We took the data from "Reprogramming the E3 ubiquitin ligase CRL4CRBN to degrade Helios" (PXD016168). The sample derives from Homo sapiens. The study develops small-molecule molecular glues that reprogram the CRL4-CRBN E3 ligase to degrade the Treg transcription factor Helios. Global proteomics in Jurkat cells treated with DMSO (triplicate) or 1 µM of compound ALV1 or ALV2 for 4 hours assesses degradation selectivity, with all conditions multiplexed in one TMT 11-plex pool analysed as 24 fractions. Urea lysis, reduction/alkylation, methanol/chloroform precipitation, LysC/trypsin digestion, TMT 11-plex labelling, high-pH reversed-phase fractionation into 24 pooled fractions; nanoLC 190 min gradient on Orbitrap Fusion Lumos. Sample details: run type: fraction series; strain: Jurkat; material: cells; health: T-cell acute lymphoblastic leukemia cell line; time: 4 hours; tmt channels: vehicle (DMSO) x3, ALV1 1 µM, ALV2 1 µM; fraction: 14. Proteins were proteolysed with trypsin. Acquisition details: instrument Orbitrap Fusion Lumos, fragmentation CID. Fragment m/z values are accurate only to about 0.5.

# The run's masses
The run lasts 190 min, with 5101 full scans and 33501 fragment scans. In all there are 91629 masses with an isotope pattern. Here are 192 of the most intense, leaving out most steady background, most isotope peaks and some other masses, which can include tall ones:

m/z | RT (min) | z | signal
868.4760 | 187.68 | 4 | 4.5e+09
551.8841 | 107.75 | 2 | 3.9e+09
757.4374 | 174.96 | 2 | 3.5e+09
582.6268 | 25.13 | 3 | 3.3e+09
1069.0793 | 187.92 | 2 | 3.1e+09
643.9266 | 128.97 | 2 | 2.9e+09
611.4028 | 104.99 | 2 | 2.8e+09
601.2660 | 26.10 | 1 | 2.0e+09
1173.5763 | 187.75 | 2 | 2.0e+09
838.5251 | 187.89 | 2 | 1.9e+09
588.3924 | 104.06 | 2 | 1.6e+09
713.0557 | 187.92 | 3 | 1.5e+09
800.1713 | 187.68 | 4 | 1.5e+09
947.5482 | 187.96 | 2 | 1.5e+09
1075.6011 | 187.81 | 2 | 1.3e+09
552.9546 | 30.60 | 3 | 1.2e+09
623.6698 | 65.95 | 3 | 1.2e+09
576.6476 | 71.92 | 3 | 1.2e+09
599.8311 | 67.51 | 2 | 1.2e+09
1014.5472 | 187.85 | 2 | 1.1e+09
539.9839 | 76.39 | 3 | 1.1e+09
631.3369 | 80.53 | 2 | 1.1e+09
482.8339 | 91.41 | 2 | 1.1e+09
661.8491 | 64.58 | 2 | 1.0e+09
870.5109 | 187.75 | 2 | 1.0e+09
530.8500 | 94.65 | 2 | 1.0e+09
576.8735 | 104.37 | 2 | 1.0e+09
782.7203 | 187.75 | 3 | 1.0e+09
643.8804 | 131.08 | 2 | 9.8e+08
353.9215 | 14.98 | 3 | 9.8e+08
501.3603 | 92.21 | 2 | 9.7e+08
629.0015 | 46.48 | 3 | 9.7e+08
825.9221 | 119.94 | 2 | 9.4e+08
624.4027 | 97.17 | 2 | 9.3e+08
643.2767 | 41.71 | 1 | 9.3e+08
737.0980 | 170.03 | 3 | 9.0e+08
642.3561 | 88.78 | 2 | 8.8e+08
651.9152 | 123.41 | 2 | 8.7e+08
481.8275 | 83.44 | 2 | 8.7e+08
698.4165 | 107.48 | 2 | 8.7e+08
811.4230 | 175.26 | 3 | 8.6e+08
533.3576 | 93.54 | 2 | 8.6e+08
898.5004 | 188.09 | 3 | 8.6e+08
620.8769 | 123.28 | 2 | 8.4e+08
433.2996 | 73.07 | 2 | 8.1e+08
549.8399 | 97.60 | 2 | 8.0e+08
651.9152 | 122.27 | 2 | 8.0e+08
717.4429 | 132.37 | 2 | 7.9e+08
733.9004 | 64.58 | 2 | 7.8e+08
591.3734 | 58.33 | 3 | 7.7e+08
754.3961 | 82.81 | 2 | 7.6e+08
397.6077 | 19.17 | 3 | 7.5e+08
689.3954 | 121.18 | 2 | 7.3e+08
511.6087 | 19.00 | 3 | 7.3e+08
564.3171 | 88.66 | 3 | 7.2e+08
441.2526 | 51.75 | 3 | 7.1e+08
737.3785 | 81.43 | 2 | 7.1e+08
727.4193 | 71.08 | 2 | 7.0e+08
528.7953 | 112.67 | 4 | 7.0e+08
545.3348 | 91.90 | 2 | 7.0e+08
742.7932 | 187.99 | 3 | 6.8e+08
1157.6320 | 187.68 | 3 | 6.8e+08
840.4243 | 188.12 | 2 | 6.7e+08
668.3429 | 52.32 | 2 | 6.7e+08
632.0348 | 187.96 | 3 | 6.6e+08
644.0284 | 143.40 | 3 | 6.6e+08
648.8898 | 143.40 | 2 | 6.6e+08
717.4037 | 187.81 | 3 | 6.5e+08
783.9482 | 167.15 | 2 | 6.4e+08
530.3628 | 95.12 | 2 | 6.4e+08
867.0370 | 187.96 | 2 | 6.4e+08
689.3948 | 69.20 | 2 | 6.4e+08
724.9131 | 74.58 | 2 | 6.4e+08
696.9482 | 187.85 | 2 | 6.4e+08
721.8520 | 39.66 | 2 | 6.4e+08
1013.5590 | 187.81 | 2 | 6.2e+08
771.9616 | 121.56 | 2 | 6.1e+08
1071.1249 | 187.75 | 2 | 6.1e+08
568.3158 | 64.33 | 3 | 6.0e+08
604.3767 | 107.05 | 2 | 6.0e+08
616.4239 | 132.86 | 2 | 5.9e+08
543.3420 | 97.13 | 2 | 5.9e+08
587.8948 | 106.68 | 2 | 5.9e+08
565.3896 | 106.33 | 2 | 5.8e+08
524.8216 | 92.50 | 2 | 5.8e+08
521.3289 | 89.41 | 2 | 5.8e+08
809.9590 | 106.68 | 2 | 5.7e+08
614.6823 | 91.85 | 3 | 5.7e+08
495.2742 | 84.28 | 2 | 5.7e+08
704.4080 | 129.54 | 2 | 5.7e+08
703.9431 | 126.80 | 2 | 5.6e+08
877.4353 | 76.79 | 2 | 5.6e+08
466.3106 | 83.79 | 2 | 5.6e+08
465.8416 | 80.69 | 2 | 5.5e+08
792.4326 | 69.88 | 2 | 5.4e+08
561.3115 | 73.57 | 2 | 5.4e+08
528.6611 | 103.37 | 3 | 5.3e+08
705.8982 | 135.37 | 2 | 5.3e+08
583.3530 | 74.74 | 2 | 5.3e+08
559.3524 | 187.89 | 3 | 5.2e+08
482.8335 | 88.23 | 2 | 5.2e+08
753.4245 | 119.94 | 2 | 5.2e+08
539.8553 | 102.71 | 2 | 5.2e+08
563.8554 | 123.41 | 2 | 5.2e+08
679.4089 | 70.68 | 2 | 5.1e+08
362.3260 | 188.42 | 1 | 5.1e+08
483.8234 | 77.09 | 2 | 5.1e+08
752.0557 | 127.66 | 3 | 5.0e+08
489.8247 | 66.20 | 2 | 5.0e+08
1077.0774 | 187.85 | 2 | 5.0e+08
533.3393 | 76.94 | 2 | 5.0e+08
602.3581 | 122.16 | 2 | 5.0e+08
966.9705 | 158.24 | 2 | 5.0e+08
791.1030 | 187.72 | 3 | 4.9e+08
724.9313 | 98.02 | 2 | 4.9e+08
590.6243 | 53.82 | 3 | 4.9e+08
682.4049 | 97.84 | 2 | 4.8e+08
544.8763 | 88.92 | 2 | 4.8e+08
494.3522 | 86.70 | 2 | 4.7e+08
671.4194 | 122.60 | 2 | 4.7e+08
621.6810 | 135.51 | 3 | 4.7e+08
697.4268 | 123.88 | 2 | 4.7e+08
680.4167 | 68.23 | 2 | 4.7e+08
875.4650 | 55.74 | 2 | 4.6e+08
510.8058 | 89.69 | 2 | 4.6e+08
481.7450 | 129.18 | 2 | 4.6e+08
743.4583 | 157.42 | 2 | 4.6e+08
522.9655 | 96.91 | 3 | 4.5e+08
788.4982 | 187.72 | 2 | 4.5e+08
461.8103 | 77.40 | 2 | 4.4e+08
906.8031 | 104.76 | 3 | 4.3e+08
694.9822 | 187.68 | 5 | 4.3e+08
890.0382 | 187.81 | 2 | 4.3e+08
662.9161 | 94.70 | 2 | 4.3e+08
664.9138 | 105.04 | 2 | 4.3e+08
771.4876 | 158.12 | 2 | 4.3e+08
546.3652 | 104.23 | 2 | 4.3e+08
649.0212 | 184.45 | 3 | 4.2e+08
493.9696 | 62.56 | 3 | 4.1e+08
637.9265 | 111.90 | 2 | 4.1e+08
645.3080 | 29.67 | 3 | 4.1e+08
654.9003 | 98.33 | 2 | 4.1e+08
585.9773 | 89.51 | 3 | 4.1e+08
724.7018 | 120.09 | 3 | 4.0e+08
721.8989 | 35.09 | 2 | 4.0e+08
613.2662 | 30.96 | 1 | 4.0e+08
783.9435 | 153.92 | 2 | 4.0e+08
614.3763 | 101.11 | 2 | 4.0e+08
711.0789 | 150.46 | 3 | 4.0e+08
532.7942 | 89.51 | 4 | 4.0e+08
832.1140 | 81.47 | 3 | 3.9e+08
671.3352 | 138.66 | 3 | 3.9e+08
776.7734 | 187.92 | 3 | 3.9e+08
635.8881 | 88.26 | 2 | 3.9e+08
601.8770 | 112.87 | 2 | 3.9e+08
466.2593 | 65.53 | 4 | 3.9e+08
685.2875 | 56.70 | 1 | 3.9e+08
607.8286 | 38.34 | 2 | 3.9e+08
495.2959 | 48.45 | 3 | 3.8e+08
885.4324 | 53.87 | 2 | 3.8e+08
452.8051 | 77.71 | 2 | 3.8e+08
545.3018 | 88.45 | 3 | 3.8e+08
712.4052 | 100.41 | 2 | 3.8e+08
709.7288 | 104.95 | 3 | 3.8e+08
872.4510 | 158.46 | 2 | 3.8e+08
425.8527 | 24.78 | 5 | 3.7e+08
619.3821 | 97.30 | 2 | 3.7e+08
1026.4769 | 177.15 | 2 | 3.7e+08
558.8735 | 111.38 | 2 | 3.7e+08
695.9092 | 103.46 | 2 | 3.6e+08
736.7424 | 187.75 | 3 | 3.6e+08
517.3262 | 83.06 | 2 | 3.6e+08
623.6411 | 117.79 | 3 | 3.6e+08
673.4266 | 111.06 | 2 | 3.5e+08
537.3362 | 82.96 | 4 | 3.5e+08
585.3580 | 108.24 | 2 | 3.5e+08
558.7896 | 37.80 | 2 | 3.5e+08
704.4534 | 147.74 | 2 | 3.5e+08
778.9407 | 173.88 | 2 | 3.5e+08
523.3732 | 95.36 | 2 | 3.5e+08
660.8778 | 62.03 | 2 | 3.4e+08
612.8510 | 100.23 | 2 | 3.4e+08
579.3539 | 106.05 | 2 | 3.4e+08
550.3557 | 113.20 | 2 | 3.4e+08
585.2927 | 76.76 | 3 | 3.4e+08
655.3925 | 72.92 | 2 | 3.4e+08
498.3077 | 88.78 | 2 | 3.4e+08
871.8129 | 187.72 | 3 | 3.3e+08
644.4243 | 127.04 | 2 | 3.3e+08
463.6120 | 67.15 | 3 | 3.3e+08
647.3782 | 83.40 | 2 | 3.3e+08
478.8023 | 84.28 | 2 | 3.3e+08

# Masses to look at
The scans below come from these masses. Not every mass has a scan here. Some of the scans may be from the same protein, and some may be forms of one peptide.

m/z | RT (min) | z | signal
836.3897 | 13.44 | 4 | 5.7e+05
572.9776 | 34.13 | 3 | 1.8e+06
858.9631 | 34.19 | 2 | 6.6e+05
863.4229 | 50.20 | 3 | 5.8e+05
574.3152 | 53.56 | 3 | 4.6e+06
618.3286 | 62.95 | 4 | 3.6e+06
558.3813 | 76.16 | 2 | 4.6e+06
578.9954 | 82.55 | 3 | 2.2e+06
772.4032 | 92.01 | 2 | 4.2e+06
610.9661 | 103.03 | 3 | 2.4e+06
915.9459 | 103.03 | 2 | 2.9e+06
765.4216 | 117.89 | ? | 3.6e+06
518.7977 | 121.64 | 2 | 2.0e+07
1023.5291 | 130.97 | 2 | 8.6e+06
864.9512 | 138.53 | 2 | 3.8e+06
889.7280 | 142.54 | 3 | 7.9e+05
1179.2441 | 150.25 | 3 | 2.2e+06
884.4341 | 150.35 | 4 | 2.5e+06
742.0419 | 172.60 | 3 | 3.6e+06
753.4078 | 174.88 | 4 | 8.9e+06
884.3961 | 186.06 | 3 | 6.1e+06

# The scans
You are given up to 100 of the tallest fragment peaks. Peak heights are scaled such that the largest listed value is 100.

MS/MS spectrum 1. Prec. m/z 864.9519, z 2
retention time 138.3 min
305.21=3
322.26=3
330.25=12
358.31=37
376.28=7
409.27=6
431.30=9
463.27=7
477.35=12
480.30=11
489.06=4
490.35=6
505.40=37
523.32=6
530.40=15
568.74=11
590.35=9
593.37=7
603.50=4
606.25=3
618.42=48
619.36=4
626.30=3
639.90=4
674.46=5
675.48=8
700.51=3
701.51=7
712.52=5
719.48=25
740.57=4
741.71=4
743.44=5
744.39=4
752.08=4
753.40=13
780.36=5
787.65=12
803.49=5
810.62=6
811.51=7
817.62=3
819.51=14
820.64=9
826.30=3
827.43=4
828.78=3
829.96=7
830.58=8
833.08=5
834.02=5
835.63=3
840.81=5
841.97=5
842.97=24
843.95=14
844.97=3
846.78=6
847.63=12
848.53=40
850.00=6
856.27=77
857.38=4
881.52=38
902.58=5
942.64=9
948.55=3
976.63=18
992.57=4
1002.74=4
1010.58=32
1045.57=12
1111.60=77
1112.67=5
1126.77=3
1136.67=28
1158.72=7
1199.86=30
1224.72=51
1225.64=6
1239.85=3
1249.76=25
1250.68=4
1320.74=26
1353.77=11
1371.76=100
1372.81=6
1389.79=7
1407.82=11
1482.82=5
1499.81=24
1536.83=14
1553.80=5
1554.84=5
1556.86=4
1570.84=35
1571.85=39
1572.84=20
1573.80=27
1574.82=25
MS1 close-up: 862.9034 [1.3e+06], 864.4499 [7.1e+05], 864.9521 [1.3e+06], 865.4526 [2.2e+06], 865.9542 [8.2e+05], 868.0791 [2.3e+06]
Interpreted peaks:
305.21	y2-NH3
322.26	y2
330.25	a1
358.31	b1
409.27	y3
463.27	y4-NH3
477.35	a2
480.30	y4
505.40	b2
590.35	a3
593.37	y5
618.42	b3
619.36	b3 M+1
701.51	b4-H2O
719.48	b4
753.40	y6
830.58	b5-H2O
848.53	b5
856.27	precursor-H2O^2
881.52	y7
976.63	b6
992.57	y8-H2O
1010.58	y8
1111.60	y9
1112.67	y9 M+1
1136.67	b7
1224.72	y10
1225.64	y10 M+1
1249.76	b8
1250.68	b8 M+1
1320.74	b9
1353.77	y11-H2O
1371.76	y11
1372.81	y11 M+1
1389.79	b10-H2O
1407.82	b10
1536.83	b11-H2O
1554.84	b11
Peptide candidates:
1. [TMT6plex]-QFLTEQC[Carbamidomethyl]IASFR (0.99)
Source protein: Calcineurin-binding protein cabin-1 (CABIN1, Q9Y6J0)

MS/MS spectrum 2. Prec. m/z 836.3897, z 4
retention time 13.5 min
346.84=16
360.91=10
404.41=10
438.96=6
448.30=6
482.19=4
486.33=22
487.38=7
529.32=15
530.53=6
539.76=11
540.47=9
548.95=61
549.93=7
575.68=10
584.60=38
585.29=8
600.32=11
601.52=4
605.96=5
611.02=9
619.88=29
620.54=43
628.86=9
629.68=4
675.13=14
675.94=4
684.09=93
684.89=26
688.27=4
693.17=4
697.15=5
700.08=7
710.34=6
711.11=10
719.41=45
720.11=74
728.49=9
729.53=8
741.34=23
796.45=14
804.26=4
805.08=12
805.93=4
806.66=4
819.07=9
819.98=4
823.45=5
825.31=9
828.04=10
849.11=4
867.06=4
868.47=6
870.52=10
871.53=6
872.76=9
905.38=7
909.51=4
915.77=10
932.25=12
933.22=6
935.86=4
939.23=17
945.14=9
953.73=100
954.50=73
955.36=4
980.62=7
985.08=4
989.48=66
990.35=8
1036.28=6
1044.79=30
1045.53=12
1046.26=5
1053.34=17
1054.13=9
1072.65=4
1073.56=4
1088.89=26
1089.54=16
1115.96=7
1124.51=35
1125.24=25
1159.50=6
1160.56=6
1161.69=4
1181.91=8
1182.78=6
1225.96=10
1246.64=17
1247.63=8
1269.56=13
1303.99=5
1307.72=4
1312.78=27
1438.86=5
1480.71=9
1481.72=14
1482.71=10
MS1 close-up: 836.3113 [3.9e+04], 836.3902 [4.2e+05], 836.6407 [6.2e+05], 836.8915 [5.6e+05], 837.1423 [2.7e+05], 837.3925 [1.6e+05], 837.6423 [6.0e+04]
Interpreted peaks:
360.91	b5^2
404.41	b6^2
486.33	b3
487.38	b3 M+1
529.32	y4
548.95	b9^2
584.60	b10^2
600.32	y5
601.52	y5 M+1
619.88	b11^2
684.09	b12^2
719.41	b13^2
728.49	y6
805.08	y15^2
825.31	b23^3
870.52	y8
871.53	y8 M+1
872.76	b25^3
932.25	b17^2
953.73	y18^2
1053.34	y20^2
1072.65	y10
1088.89	y21^2
1124.51	y22^2
1159.50	y11
1181.91	y23^2
1246.64	y12
1247.63	y12 M+1
1480.71	y14
Peptide candidates:
1. [TMT6plex]-AGQPHSSSDAAQAPAEQPHSSSDAAQAPC[Carbamidomethyl]PR (0.99)
Source protein: DNA-3-methyladenine glycosylase (MPG, P29372)

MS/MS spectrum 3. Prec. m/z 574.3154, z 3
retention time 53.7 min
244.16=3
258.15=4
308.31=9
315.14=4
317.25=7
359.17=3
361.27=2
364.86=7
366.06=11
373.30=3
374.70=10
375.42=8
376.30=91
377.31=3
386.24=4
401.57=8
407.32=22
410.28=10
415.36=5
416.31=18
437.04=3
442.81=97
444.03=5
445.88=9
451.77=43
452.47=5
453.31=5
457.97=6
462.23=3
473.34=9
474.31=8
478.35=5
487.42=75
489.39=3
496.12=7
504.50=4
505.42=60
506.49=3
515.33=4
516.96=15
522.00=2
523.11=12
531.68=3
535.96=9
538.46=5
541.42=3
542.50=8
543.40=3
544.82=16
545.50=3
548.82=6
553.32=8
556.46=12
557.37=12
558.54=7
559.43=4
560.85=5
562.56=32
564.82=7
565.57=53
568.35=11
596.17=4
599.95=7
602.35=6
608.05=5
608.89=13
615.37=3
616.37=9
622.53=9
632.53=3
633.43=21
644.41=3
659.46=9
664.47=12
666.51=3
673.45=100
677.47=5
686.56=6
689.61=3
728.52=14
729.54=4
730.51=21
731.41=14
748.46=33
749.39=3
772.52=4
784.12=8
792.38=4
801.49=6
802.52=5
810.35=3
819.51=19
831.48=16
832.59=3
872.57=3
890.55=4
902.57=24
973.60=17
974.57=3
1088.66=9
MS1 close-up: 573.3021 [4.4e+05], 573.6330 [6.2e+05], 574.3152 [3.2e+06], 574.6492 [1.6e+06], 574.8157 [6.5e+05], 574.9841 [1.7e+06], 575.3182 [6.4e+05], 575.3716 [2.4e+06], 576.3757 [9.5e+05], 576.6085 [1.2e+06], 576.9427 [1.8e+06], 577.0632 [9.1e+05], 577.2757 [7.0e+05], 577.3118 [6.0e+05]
Interpreted peaks:
361.27	b1
376.30	y1
377.31	y1 M+1
407.32	b6-H2O^2
410.28	y5^2
416.31	b6^2
442.81	b7-H2O^2
445.88	y6^2
451.77	b7^2
487.42	b8^2
505.42	y2
506.49	y2 M+1
535.96	b9-H2O^2
544.82	b9^2
568.35	precursor-H2O^3
608.89	b10^2
616.37	y3-NH3
633.43	y3
659.46	b4
664.47	b11-H2O^2
673.45	b11^2
730.51	b5
748.46	y4
749.39	y4 M+1
801.49	y5-H2O
819.51	y5
831.48	b6
832.59	b6 M+1
890.55	y6
902.57	b7
973.60	b8
1088.66	b9
Peptide candidates:
1. [TMT6plex]-MIGQATAADQEK[TMT6plex] (0.99)
Source protein: Protein AF1q (MLLT11, Q13015)

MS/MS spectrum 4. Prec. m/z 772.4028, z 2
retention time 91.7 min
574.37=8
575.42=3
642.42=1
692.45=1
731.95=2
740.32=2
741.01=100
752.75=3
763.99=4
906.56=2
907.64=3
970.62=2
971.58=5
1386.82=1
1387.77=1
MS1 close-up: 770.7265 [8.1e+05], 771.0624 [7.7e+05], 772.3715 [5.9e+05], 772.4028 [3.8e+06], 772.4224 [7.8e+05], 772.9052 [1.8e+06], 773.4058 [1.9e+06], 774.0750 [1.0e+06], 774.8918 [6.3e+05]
Interpreted peaks:
574.37	b4
575.42	b4 M+1
970.62	y6
Peptide candidates:
1. [TMT6plex]-TAGDGWFGM[Oxidation]K[TMT6plex] (0.60)
2. none of these (0.40)
Source protein: Deoxynucleotidyltransferase terminal-interacting protein 2 (DNTTIP2, Q5QJE6), if the peptide is right

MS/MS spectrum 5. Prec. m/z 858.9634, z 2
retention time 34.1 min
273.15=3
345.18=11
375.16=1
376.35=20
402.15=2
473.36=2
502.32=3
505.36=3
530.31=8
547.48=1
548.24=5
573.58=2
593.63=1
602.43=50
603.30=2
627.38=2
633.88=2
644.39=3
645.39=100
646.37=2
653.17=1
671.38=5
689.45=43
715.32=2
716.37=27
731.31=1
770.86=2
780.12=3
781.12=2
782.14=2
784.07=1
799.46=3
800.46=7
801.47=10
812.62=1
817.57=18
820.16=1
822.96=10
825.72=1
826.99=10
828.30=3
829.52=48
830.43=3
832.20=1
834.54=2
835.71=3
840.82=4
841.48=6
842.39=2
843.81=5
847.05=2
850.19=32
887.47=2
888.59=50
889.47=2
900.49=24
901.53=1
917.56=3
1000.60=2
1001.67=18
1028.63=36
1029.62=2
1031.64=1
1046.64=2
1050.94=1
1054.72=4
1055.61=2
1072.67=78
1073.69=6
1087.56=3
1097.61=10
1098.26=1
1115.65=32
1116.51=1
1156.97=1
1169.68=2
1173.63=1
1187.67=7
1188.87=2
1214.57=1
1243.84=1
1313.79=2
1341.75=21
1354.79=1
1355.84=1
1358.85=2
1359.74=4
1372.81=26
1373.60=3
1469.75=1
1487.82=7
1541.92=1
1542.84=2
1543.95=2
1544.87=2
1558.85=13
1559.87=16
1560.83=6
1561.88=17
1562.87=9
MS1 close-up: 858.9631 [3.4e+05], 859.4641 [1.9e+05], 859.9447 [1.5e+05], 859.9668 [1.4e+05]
Interpreted peaks:
345.18	b1
376.35	y1
502.32	a3
505.36	y2
530.31	b3
602.43	y3
603.30	y3 M+1
645.39	b4
646.37	b4 M+1
671.38	y4-H2O
689.45	y4
716.37	b5
799.46	y5-H2O
800.46	y5-NH3
801.47	a6
817.57	y5
829.52	b6
830.43	b6 M+1
850.19	precursor-H2O^2
888.59	y6
889.47	y6 M+1
900.49	b7
901.53	b7 M+1
1000.60	a8
1001.67	y7
1028.63	b8
1029.62	b8 M+1
1054.72	y8-H2O
1072.67	y8
1073.69	y8 M+1
1087.56	a9
1097.61	b9-H2O
1115.65	b9
1116.51	b9 M+1
1187.67	y9
1313.79	a11
1341.75	b11
1372.81	y11
Peptide candidates:
1. [TMT6plex]-DGQDAIAQSPEK[TMT6plex] (0.99)
Source protein: SAFB-like transcription modulator (SLTM, Q9NWH9)

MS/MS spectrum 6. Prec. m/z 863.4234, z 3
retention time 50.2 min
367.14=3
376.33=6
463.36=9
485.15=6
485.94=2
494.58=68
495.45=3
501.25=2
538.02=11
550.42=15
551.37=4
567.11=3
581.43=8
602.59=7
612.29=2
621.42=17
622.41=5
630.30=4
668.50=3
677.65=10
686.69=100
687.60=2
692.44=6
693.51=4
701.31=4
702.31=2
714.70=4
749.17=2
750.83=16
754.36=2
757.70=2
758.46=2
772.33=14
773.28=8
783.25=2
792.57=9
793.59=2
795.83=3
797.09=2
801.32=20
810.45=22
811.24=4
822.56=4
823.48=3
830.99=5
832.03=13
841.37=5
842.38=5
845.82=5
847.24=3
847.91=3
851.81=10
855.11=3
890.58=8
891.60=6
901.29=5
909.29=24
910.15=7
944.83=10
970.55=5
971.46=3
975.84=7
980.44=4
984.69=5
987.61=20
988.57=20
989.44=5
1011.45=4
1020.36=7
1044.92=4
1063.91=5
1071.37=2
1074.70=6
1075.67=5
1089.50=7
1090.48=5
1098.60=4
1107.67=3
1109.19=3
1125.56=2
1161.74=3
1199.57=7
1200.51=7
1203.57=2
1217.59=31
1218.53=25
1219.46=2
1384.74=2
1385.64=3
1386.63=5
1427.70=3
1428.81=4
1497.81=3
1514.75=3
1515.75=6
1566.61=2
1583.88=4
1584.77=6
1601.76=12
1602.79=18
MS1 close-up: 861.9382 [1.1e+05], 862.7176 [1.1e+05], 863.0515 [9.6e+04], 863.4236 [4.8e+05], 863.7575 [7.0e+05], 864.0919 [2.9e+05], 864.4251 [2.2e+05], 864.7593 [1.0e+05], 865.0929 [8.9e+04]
Interpreted peaks:
376.33	y1
463.36	y2
494.58	y8^2
501.25	b5
538.02	y9^2
550.42	y3
551.37	y3 M+1
612.29	b6-H2O
621.42	y4
622.41	y4 M+1
630.30	b6
677.65	y12-H2O^2
686.69	y12^2
692.44	y5
701.31	b7
702.31	b7 M+1
750.83	y13^2
754.36	b8-H2O
772.33	b8
773.28	b8 M+1
792.57	b16-H2O^2 or y14-NH3^2
801.32	b16^2 or y14^2
842.38	b9-NH3
890.58	y7
891.60	y7 M+1
909.29	y16^2
944.83	y17^2
987.61	y8
1074.70	y9
1089.50	b11
1090.48	b11 M+1
1161.74	y10
1217.59	b12
1218.53	b12 M+1
1427.70	b14
1514.75	b15
1584.77	b16-NH3
1601.76	b16
Peptide candidates:
1. DGEAQEAASETQPLSSPPTAASSK[TMT6plex] (0.99)
Source protein: Calcineurin-binding protein cabin-1 (CABIN1, Q9Y6J0)

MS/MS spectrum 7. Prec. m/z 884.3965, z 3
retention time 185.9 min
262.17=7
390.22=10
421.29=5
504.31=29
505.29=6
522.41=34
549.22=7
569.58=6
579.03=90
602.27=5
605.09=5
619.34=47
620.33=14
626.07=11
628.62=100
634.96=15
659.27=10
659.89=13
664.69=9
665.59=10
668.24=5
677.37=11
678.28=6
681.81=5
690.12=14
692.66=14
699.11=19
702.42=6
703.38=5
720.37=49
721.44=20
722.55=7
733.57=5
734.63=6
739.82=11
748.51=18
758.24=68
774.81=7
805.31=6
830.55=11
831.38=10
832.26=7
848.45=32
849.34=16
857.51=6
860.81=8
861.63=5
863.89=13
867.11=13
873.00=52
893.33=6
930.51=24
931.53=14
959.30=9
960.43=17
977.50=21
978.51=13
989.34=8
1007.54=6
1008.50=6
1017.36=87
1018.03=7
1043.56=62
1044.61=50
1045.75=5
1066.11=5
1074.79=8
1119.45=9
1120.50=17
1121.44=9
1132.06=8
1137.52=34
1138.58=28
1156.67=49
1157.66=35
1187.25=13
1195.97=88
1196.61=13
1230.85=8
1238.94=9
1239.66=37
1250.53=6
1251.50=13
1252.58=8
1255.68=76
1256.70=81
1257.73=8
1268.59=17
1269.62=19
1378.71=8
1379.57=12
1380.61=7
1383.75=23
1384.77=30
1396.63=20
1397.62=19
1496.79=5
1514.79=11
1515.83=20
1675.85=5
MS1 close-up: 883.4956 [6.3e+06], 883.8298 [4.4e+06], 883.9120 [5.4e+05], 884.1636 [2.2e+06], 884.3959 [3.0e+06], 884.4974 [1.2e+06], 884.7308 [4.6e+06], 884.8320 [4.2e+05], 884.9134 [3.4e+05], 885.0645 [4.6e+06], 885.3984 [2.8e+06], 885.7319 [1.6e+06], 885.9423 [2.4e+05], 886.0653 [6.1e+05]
Interpreted peaks:
262.17	y2
390.22	y3
504.31	y4
505.29	y4 M+1
522.41	b6^2
569.58	y9^2
579.03	b7^2
602.27	y5-NH3
619.34	y5
620.33	y5 M+1
628.62	b8^2
634.96	y10^2
668.24	b3
692.66	b9^2
699.11	y11^2
702.42	y6-H2O
720.37	y6
721.44	y6 M+1
748.51	y12^2
758.24	b10^2
848.45	y7
849.34	y7 M+1
930.51	b5
931.53	b5 M+1
960.43	y8-NH3
977.50	y8
978.51	y8 M+1
1017.36	b14^2
1043.56	b6
1044.61	b6 M+1
1074.79	b15^2
1120.50	y9-NH3
1121.44	y9-NH3 M+1
1137.52	y9
1156.67	b7
1157.66	b7 M+1
1195.97	b17^2
1250.53	y10-H2O
1251.50	y10-NH3
1252.58	y10-NH3 M+1
1255.68	b8
1268.59	y10
1379.57	y11-NH3
1380.61	y11-NH3 M+1
1383.75	b9
1396.63	y11
1397.62	y11 M+1
1496.79	b10-H2O
1514.79	b10
Peptide candidates:
1. [TMT6plex]-YC[Carbamidomethyl]DFDILVQMC[Carbamidomethyl]EQTDNQSR (0.99)
Source protein: Nuclear pore complex protein Nup133 (NUP133, Q8WUM0)

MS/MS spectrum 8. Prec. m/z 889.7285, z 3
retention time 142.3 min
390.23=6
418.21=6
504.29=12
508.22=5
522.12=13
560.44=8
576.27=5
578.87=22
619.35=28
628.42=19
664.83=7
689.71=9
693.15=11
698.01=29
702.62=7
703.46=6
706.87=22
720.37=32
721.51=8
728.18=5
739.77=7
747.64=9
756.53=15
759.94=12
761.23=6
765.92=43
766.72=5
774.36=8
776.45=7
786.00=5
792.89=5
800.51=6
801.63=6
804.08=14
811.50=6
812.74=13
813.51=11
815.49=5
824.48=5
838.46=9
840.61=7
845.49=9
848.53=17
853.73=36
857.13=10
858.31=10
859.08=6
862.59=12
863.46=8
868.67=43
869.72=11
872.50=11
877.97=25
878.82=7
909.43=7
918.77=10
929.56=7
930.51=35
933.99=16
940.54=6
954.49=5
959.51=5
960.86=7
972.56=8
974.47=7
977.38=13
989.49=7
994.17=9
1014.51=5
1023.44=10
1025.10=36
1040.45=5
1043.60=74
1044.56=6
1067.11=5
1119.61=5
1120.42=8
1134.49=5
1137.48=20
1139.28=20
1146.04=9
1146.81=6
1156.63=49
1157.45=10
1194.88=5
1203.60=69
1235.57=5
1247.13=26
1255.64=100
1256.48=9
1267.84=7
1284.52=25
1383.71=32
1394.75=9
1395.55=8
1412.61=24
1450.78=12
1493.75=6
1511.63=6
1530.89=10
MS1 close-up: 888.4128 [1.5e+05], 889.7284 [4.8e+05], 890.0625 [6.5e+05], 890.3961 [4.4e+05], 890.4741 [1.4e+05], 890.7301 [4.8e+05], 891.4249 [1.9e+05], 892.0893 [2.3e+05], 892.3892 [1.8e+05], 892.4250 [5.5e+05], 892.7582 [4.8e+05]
Relative to scan 7, this peptide measures about 16.00 Da heavier. Recurring here: that scan's b9, y3, y4, y5, y6, y7, y8 and y9. Shifted by that mass, divided by the ion's charge: that scan's b10 to 1530.89, b10^2 to 765.92, b14^2 to 1025.10, b17^2 to 1203.60, y10 to 1284.52.
Interpreted peaks:
390.23	y3
504.29	y4
560.44	y9-H2O^2
578.87	b7^2
619.35	y5
698.01	y11-H2O^2
706.87	y11^2
720.37	y6
721.51	y6 M+1
756.53	y12^2
765.92	b10^2
804.08	y13-H2O^2
815.49	b4
848.53	y7
930.51	b5
959.51	y8-H2O
974.47	b13^2
977.38	y8
1025.10	b14^2
1043.60	b6
1044.56	b6 M+1
1137.48	y9
1156.63	b7
1157.45	b7 M+1
1203.60	b17^2
1247.13	b18^2
1255.64	b8
1256.48	b8 M+1
1284.52	y10
1383.71	b9
1412.61	y11
1511.63	y12
1530.89	b10
Peptide candidates:
1. [TMT6plex]-YC[Carbamidomethyl]DFDILVQM[Oxidation]C[Carbamidomethyl]EQTDNQSR (0.99)
Source protein: Nuclear pore complex protein Nup133 (NUP133, Q8WUM0)

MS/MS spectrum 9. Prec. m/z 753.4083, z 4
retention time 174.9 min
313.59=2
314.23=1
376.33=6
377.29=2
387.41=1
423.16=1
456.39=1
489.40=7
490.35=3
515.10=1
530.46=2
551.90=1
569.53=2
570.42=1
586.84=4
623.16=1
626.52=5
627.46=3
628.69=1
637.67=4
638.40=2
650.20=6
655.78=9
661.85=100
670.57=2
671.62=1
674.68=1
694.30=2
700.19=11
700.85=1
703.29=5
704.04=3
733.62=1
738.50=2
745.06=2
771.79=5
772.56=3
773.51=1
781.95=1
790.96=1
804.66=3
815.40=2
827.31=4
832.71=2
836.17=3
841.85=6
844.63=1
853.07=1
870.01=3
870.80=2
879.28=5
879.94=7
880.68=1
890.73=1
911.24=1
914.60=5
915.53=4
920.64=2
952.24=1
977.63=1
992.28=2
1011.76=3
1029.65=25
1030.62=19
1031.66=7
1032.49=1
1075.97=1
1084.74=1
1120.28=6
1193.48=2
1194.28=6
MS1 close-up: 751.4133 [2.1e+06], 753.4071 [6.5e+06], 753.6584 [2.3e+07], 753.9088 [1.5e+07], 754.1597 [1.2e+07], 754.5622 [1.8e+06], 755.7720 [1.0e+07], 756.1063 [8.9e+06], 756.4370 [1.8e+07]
Interpreted peaks:
376.33	y1
377.29	y1 M+1
489.40	y2
490.35	y2 M+1
569.53	b3
626.52	y3
655.78	y15-H2O^3 or y15-NH3^3
661.85	y15^3
700.19	y16^3
914.60	b6
1029.65	b7
1030.62	b7 M+1
Peptide candidates:
1. [TMT6plex]-LLLTEDDPQSQHMTLSQAFHLK[TMT6plex] (0.99)
Source protein: Cytoskeleton-associated protein 2 (CKAP2, Q8WWK9)

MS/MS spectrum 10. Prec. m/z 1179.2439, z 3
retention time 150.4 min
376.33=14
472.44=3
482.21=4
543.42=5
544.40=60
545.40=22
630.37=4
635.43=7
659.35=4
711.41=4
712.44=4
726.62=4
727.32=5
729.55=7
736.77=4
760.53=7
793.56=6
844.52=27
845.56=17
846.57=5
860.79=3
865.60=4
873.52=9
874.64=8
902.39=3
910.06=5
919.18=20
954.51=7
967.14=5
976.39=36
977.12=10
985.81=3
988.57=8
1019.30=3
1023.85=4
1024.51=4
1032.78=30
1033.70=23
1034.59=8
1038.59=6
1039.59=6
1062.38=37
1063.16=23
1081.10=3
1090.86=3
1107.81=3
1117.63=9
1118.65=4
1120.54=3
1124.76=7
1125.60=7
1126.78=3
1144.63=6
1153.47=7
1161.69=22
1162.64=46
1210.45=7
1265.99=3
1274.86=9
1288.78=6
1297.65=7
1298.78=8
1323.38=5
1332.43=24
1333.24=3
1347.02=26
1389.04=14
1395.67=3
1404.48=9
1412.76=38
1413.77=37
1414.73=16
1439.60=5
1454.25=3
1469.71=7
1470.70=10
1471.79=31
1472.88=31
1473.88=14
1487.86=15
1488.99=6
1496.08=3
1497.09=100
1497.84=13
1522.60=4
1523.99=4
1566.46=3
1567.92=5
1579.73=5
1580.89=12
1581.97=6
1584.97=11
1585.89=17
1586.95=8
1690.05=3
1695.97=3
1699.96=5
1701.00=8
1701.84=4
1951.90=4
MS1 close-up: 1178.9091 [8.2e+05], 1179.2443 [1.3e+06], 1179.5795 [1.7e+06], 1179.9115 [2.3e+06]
Interpreted peaks:
376.33	y1
472.44	b2
543.42	b3
544.40	y3
545.40	y3 M+1
630.37	b4
659.35	y4
711.41	b5-H2O
729.55	b5
760.53	y5
844.52	b6
845.56	b6 M+1
873.52	y6 or a7
976.39	b18^2
988.57	y7
1032.78	b19^2
1038.59	b8
1062.38	y19^2
1081.10	b20^2
1117.63	y8
1118.65	y8 M+1
1124.76	b21^2
1125.60	b9
1126.78	b9 M+1
1297.65	b11
1395.67	b12-NH3
1412.76	b12
1413.77	b12 M+1
1469.71	b13
1471.79	y12
1472.88	y12 M+1
1497.09	y28^2
1567.92	y13-NH3
1584.97	y13
1699.96	y14
Peptide candidates:
1. [TMT6plex]-ELASVN[Deamidated]GHSGDDGPPGDDLPSGIEDITDPAK[TMT6plex] isolated at M+1 (0.90)
Source protein: Pre-mRNA-processing factor 39 (PRPF39, Q86UA1)

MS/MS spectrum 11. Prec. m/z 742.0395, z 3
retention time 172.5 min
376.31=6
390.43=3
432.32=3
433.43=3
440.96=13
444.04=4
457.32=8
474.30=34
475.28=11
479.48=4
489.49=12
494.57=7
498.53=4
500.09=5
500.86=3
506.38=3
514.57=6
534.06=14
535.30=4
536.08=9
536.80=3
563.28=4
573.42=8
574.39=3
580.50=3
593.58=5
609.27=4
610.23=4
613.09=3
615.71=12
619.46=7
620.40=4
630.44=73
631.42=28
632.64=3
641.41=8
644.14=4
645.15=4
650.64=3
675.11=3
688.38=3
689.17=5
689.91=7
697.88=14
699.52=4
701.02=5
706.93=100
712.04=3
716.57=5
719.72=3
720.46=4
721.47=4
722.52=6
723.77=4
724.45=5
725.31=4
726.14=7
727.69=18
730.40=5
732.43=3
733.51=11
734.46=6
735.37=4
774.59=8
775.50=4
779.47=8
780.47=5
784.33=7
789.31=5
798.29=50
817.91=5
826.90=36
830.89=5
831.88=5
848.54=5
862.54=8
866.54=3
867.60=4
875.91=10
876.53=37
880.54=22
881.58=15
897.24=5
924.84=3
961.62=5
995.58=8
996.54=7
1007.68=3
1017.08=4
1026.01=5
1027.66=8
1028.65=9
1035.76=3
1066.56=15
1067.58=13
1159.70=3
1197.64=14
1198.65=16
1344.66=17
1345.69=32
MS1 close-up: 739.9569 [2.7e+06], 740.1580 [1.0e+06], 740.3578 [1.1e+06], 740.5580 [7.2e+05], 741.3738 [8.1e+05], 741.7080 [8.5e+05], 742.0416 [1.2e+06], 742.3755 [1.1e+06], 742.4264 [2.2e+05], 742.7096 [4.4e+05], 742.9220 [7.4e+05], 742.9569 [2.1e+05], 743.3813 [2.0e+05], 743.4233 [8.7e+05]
Interpreted peaks:
440.96	y8^2
457.32	y4-NH3
474.30	y4
475.28	y4 M+1
506.38	b2
536.08	y14^3
573.42	y5
574.39	y5 M+1
615.71	y11^2
619.46	b3
630.44	y6
631.42	y6 M+1
779.47	b4
780.47	b4 M+1
798.29	b11^2
862.54	y8-H2O
866.54	b5
875.91	b13^2
880.54	y8
881.58	y8 M+1
995.58	b6
1027.66	y9
1066.56	b7
1197.64	b8
1344.66	b9
Peptide candidates:
1. [TMT6plex]-EFLC[Carbamidomethyl]SEAMFHLGVPTTR (0.99)
Source protein: Protein adenylyltransferase SelO, mitochondrial (SELENOO, Q9BVL4)

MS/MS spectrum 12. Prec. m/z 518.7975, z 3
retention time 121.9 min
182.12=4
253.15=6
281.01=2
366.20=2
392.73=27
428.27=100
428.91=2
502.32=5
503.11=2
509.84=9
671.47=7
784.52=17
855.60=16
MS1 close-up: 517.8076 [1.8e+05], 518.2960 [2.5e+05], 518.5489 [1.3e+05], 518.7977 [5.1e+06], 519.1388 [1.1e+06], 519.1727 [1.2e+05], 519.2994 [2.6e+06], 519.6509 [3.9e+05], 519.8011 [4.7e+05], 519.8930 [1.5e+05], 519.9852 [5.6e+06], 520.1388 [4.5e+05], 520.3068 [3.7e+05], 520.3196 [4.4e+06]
Interpreted peaks: no ion series assigned
Peptide candidates: unknown

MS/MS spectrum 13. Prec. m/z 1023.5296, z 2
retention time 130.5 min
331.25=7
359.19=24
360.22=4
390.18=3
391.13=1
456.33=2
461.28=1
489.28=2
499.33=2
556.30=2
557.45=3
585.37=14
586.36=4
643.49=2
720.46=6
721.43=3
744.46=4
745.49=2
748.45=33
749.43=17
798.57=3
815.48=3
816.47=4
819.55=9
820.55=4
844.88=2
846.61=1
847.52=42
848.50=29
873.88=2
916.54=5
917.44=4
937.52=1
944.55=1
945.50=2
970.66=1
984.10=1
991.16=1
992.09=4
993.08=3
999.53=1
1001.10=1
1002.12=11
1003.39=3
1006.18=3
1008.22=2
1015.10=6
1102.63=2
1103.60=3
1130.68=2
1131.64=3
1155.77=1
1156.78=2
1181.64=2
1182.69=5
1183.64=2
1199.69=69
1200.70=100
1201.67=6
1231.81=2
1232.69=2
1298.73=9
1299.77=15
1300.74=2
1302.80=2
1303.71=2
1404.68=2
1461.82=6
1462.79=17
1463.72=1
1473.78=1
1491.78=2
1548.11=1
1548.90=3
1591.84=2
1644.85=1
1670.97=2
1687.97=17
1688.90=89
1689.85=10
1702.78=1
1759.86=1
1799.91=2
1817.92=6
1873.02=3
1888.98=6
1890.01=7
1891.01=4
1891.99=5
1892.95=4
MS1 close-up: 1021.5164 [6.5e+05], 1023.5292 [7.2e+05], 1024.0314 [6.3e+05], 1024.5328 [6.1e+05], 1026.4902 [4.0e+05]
Interpreted peaks:
331.25	a1
359.19	b1
360.22	b1 M+1
456.33	b2
499.33	y5
556.30	y6
557.45	a3
585.37	b3
586.36	b3 M+1
643.49	y7
720.46	a4
744.46	y8
745.49	y8 M+1
748.45	b4
749.43	b4 M+1
798.57	y9-NH3
815.48	y9
819.55	a5
847.52	b5
848.50	b5 M+1
944.55	b6
1130.68	b7
1182.69	y12-NH3
1183.64	y12-NH3 M+1
1199.69	y12
1298.73	y13
1302.80	b9
1461.82	y14
1462.79	a11
1644.85	b13
1687.97	y16
Peptide candidates:
1. [TMT6plex]-EPEYVPWTATSGPGGIR (0.99)
Source protein: Nuclear pore complex protein Nup133 (NUP133, Q8WUM0)

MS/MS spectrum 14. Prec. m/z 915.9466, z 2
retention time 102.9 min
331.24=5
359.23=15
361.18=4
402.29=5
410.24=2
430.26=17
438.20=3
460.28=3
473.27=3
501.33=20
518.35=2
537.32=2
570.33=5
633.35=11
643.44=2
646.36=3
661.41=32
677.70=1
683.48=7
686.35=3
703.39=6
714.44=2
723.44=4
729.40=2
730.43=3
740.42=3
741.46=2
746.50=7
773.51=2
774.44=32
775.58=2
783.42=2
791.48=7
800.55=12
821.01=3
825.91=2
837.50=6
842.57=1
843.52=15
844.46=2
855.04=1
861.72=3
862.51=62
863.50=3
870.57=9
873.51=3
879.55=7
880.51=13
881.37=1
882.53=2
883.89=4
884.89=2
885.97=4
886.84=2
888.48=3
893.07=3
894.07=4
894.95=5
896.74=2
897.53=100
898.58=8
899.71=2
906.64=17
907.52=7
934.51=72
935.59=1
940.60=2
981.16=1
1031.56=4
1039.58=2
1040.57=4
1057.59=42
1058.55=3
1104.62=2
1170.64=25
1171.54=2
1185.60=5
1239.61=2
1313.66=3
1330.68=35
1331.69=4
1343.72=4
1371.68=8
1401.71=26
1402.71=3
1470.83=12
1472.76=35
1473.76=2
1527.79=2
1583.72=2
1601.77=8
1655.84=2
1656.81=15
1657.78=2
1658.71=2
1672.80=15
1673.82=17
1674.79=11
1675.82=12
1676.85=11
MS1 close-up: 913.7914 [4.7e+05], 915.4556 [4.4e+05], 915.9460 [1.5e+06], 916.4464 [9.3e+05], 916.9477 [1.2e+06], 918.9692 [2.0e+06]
Interpreted peaks:
331.24	a1
359.23	b1
361.18	y3
402.29	a2
430.26	b2
460.28	y4
473.27	a3
501.33	b3
633.35	a4
646.36	y5
661.41	b4
686.35	y6-NH3
703.39	y6
746.50	a5
774.44	b5
775.58	b5 M+1
800.55	y7
879.55	y8-H2O
880.51	y8-NH3
881.37	y8-NH3 M+1
897.53	y8
898.58	y8 M+1
934.51	b6
935.59	b6 M+1
1031.56	b7
1039.58	y9-H2O
1040.57	y9-NH3
1057.59	y9
1058.55	y9 M+1
1170.64	y10
1171.54	y10 M+1
1185.60	b9
1313.66	y11-NH3
1330.68	y11
1331.69	y11 M+1
1343.72	a10
1371.68	b10
1401.71	y12
1402.71	y12 M+1
1470.83	b11
1472.76	y13
1473.76	y13 M+1
1527.79	b12
1656.81	b13
1657.78	b13 M+1
Peptide candidates:
1. [TMT6plex]-EAAC[Carbamidomethyl]LC[Carbamidomethyl]PPGWVGER (0.99)
Source protein: Neurogenic locus notch homolog protein 3 (NOTCH3, Q9UM47)

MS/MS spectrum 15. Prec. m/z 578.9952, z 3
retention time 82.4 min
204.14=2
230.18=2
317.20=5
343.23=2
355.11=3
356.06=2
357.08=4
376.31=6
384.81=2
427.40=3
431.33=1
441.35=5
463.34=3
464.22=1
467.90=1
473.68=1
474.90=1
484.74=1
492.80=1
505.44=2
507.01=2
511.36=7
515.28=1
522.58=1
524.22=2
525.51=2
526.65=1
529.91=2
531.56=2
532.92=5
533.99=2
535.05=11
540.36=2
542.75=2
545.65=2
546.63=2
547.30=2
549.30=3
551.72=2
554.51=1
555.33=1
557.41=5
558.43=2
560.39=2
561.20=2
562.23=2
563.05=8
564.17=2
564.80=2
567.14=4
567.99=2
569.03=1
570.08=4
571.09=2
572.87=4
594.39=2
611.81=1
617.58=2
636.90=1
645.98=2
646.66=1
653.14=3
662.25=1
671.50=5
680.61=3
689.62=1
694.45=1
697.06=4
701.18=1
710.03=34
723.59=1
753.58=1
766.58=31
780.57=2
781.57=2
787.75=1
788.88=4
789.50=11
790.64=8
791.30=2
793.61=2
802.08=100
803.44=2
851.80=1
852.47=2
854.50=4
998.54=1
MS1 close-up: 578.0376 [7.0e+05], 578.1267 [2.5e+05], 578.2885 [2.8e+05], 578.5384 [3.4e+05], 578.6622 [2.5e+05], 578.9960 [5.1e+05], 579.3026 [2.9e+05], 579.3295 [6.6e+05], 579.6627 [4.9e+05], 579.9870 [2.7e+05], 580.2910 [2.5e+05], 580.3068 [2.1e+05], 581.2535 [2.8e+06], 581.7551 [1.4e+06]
Interpreted peaks:
317.20	y3
532.92	y10^2
617.58	b9^2
645.98	b10^2
671.50	b4
697.06	y13^2
710.03	b11^2
766.58	b12^2
802.08	b13^2
854.50	y8
Peptide candidates:
1. [TMT6plex]-LLSQPISQHGQLAN (0.99)
Source protein: Nuclear pore complex protein Nup133 (NUP133, Q8WUM0)

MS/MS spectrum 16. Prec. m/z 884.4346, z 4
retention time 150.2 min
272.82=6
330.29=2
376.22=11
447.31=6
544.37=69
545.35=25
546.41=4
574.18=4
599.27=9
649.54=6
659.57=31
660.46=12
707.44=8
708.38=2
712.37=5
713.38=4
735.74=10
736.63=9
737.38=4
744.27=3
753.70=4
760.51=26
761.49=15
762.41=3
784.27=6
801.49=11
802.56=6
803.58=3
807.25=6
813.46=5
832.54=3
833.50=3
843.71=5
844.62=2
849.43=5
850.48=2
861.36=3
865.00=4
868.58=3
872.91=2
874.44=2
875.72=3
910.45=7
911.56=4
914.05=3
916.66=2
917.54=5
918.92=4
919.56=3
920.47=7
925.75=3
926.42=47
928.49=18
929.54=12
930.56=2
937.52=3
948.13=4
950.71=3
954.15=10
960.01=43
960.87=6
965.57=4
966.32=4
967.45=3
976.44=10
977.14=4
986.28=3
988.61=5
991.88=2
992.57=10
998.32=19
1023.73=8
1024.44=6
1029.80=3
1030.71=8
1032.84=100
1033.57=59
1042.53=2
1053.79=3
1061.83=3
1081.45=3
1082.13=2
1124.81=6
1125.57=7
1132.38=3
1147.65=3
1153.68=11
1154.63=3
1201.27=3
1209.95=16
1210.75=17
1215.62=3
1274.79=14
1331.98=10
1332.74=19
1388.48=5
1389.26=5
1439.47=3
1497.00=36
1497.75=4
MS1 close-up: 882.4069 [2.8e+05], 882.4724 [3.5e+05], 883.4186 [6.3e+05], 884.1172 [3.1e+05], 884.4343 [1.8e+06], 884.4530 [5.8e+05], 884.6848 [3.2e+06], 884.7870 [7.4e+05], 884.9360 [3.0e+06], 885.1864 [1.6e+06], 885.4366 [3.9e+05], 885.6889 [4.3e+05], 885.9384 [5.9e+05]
Interpreted peaks:
376.22	y1
447.31	y2
544.37	y3
545.35	y3 M+1
659.57	y4
660.46	y4 M+1
735.74	b13^2
760.51	y5
761.49	y5 M+1
832.54	b15^2
988.61	y7
998.32	y28^3
1023.73	b19-H2O^2
1032.84	b19^2
1033.57	y18^2
1125.57	b9
1209.95	b23^2
1331.98	b25^2
1497.00	y28^2
Peptide candidates:
1. [TMT6plex]-ELASVN[Deamidated]GHSGDDGPPGDDLPSGIEDITDPAK[TMT6plex] (0.65)
2. none of these (0.35)
Source protein: Pre-mRNA-processing factor 39 (PRPF39, Q86UA1), if the peptide is right

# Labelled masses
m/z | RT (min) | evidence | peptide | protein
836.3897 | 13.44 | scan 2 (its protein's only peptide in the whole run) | [TMT6plex]-AGQPHSSSDAAQAPAEQPHSSSDAAQAPC[Carbamidomethyl]PR | MPG (rests on one peptide)
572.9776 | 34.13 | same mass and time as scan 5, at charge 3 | [TMT6plex]-DGQDAIAQSPEK[TMT6plex] | SLTM
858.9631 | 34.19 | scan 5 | [TMT6plex]-DGQDAIAQSPEK[TMT6plex] | SLTM
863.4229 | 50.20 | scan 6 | DGEAQEAASETQPLSSPPTAASSK[TMT6plex] | CABIN1
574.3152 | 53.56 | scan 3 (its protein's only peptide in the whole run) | [TMT6plex]-MIGQATAADQEK[TMT6plex] | MLLT11 (rests on one peptide)
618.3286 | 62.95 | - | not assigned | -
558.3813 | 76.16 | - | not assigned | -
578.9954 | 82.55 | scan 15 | [TMT6plex]-LLSQPISQHGQLAN | NUP133
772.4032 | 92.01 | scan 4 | [TMT6plex]-TAGDGWFGM[Oxidation]K[TMT6plex] (uncertain) | DNTTIP2, if the peptide is right
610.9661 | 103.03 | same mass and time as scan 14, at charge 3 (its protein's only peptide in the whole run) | [TMT6plex]-EAAC[Carbamidomethyl]LC[Carbamidomethyl]PPGWVGER | NOTCH3 (rests on one peptide)
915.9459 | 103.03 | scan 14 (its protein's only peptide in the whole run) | [TMT6plex]-EAAC[Carbamidomethyl]LC[Carbamidomethyl]PPGWVGER | NOTCH3 (rests on one peptide)
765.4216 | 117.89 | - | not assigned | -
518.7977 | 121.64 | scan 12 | not assigned | -
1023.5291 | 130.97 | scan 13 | [TMT6plex]-EPEYVPWTATSGPGGIR | NUP133
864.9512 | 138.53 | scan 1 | [TMT6plex]-QFLTEQC[Carbamidomethyl]IASFR | CABIN1
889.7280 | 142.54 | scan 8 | [TMT6plex]-YC[Carbamidomethyl]DFDILVQM[Oxidation]C[Carbamidomethyl]EQTDNQSR | NUP133
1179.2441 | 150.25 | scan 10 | [TMT6plex]-ELASVN[Deamidated]GHSGDDGPPGDDLPSGIEDITDPAK[TMT6plex] isolated at M+1 | PRPF39
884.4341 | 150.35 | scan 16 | [TMT6plex]-ELASVN[Deamidated]GHSGDDGPPGDDLPSGIEDITDPAK[TMT6plex] (uncertain) | PRPF39, if the peptide is right
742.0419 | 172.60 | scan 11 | [TMT6plex]-EFLC[Carbamidomethyl]SEAMFHLGVPTTR | SELENOO
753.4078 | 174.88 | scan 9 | [TMT6plex]-LLLTEDDPQSQHMTLSQAFHLK[TMT6plex] | CKAP2
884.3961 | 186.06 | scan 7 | [TMT6plex]-YC[Carbamidomethyl]DFDILVQMC[Carbamidomethyl]EQTDNQSR | NUP133

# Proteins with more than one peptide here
- Scans 1 and 6: 2 peptides of Calcineurin-binding protein cabin-1 (CABIN1, Q9Y6J0). These scans cover residues 1506-1517 and 2079-2102 of its 2220 residues.
- Scans 7, 8, 13 and 15: 3 peptides of Nuclear pore complex protein Nup133 (NUP133, Q8WUM0). These scans cover residues 759-775, 866-884 and 914-927 of its 1156 residues.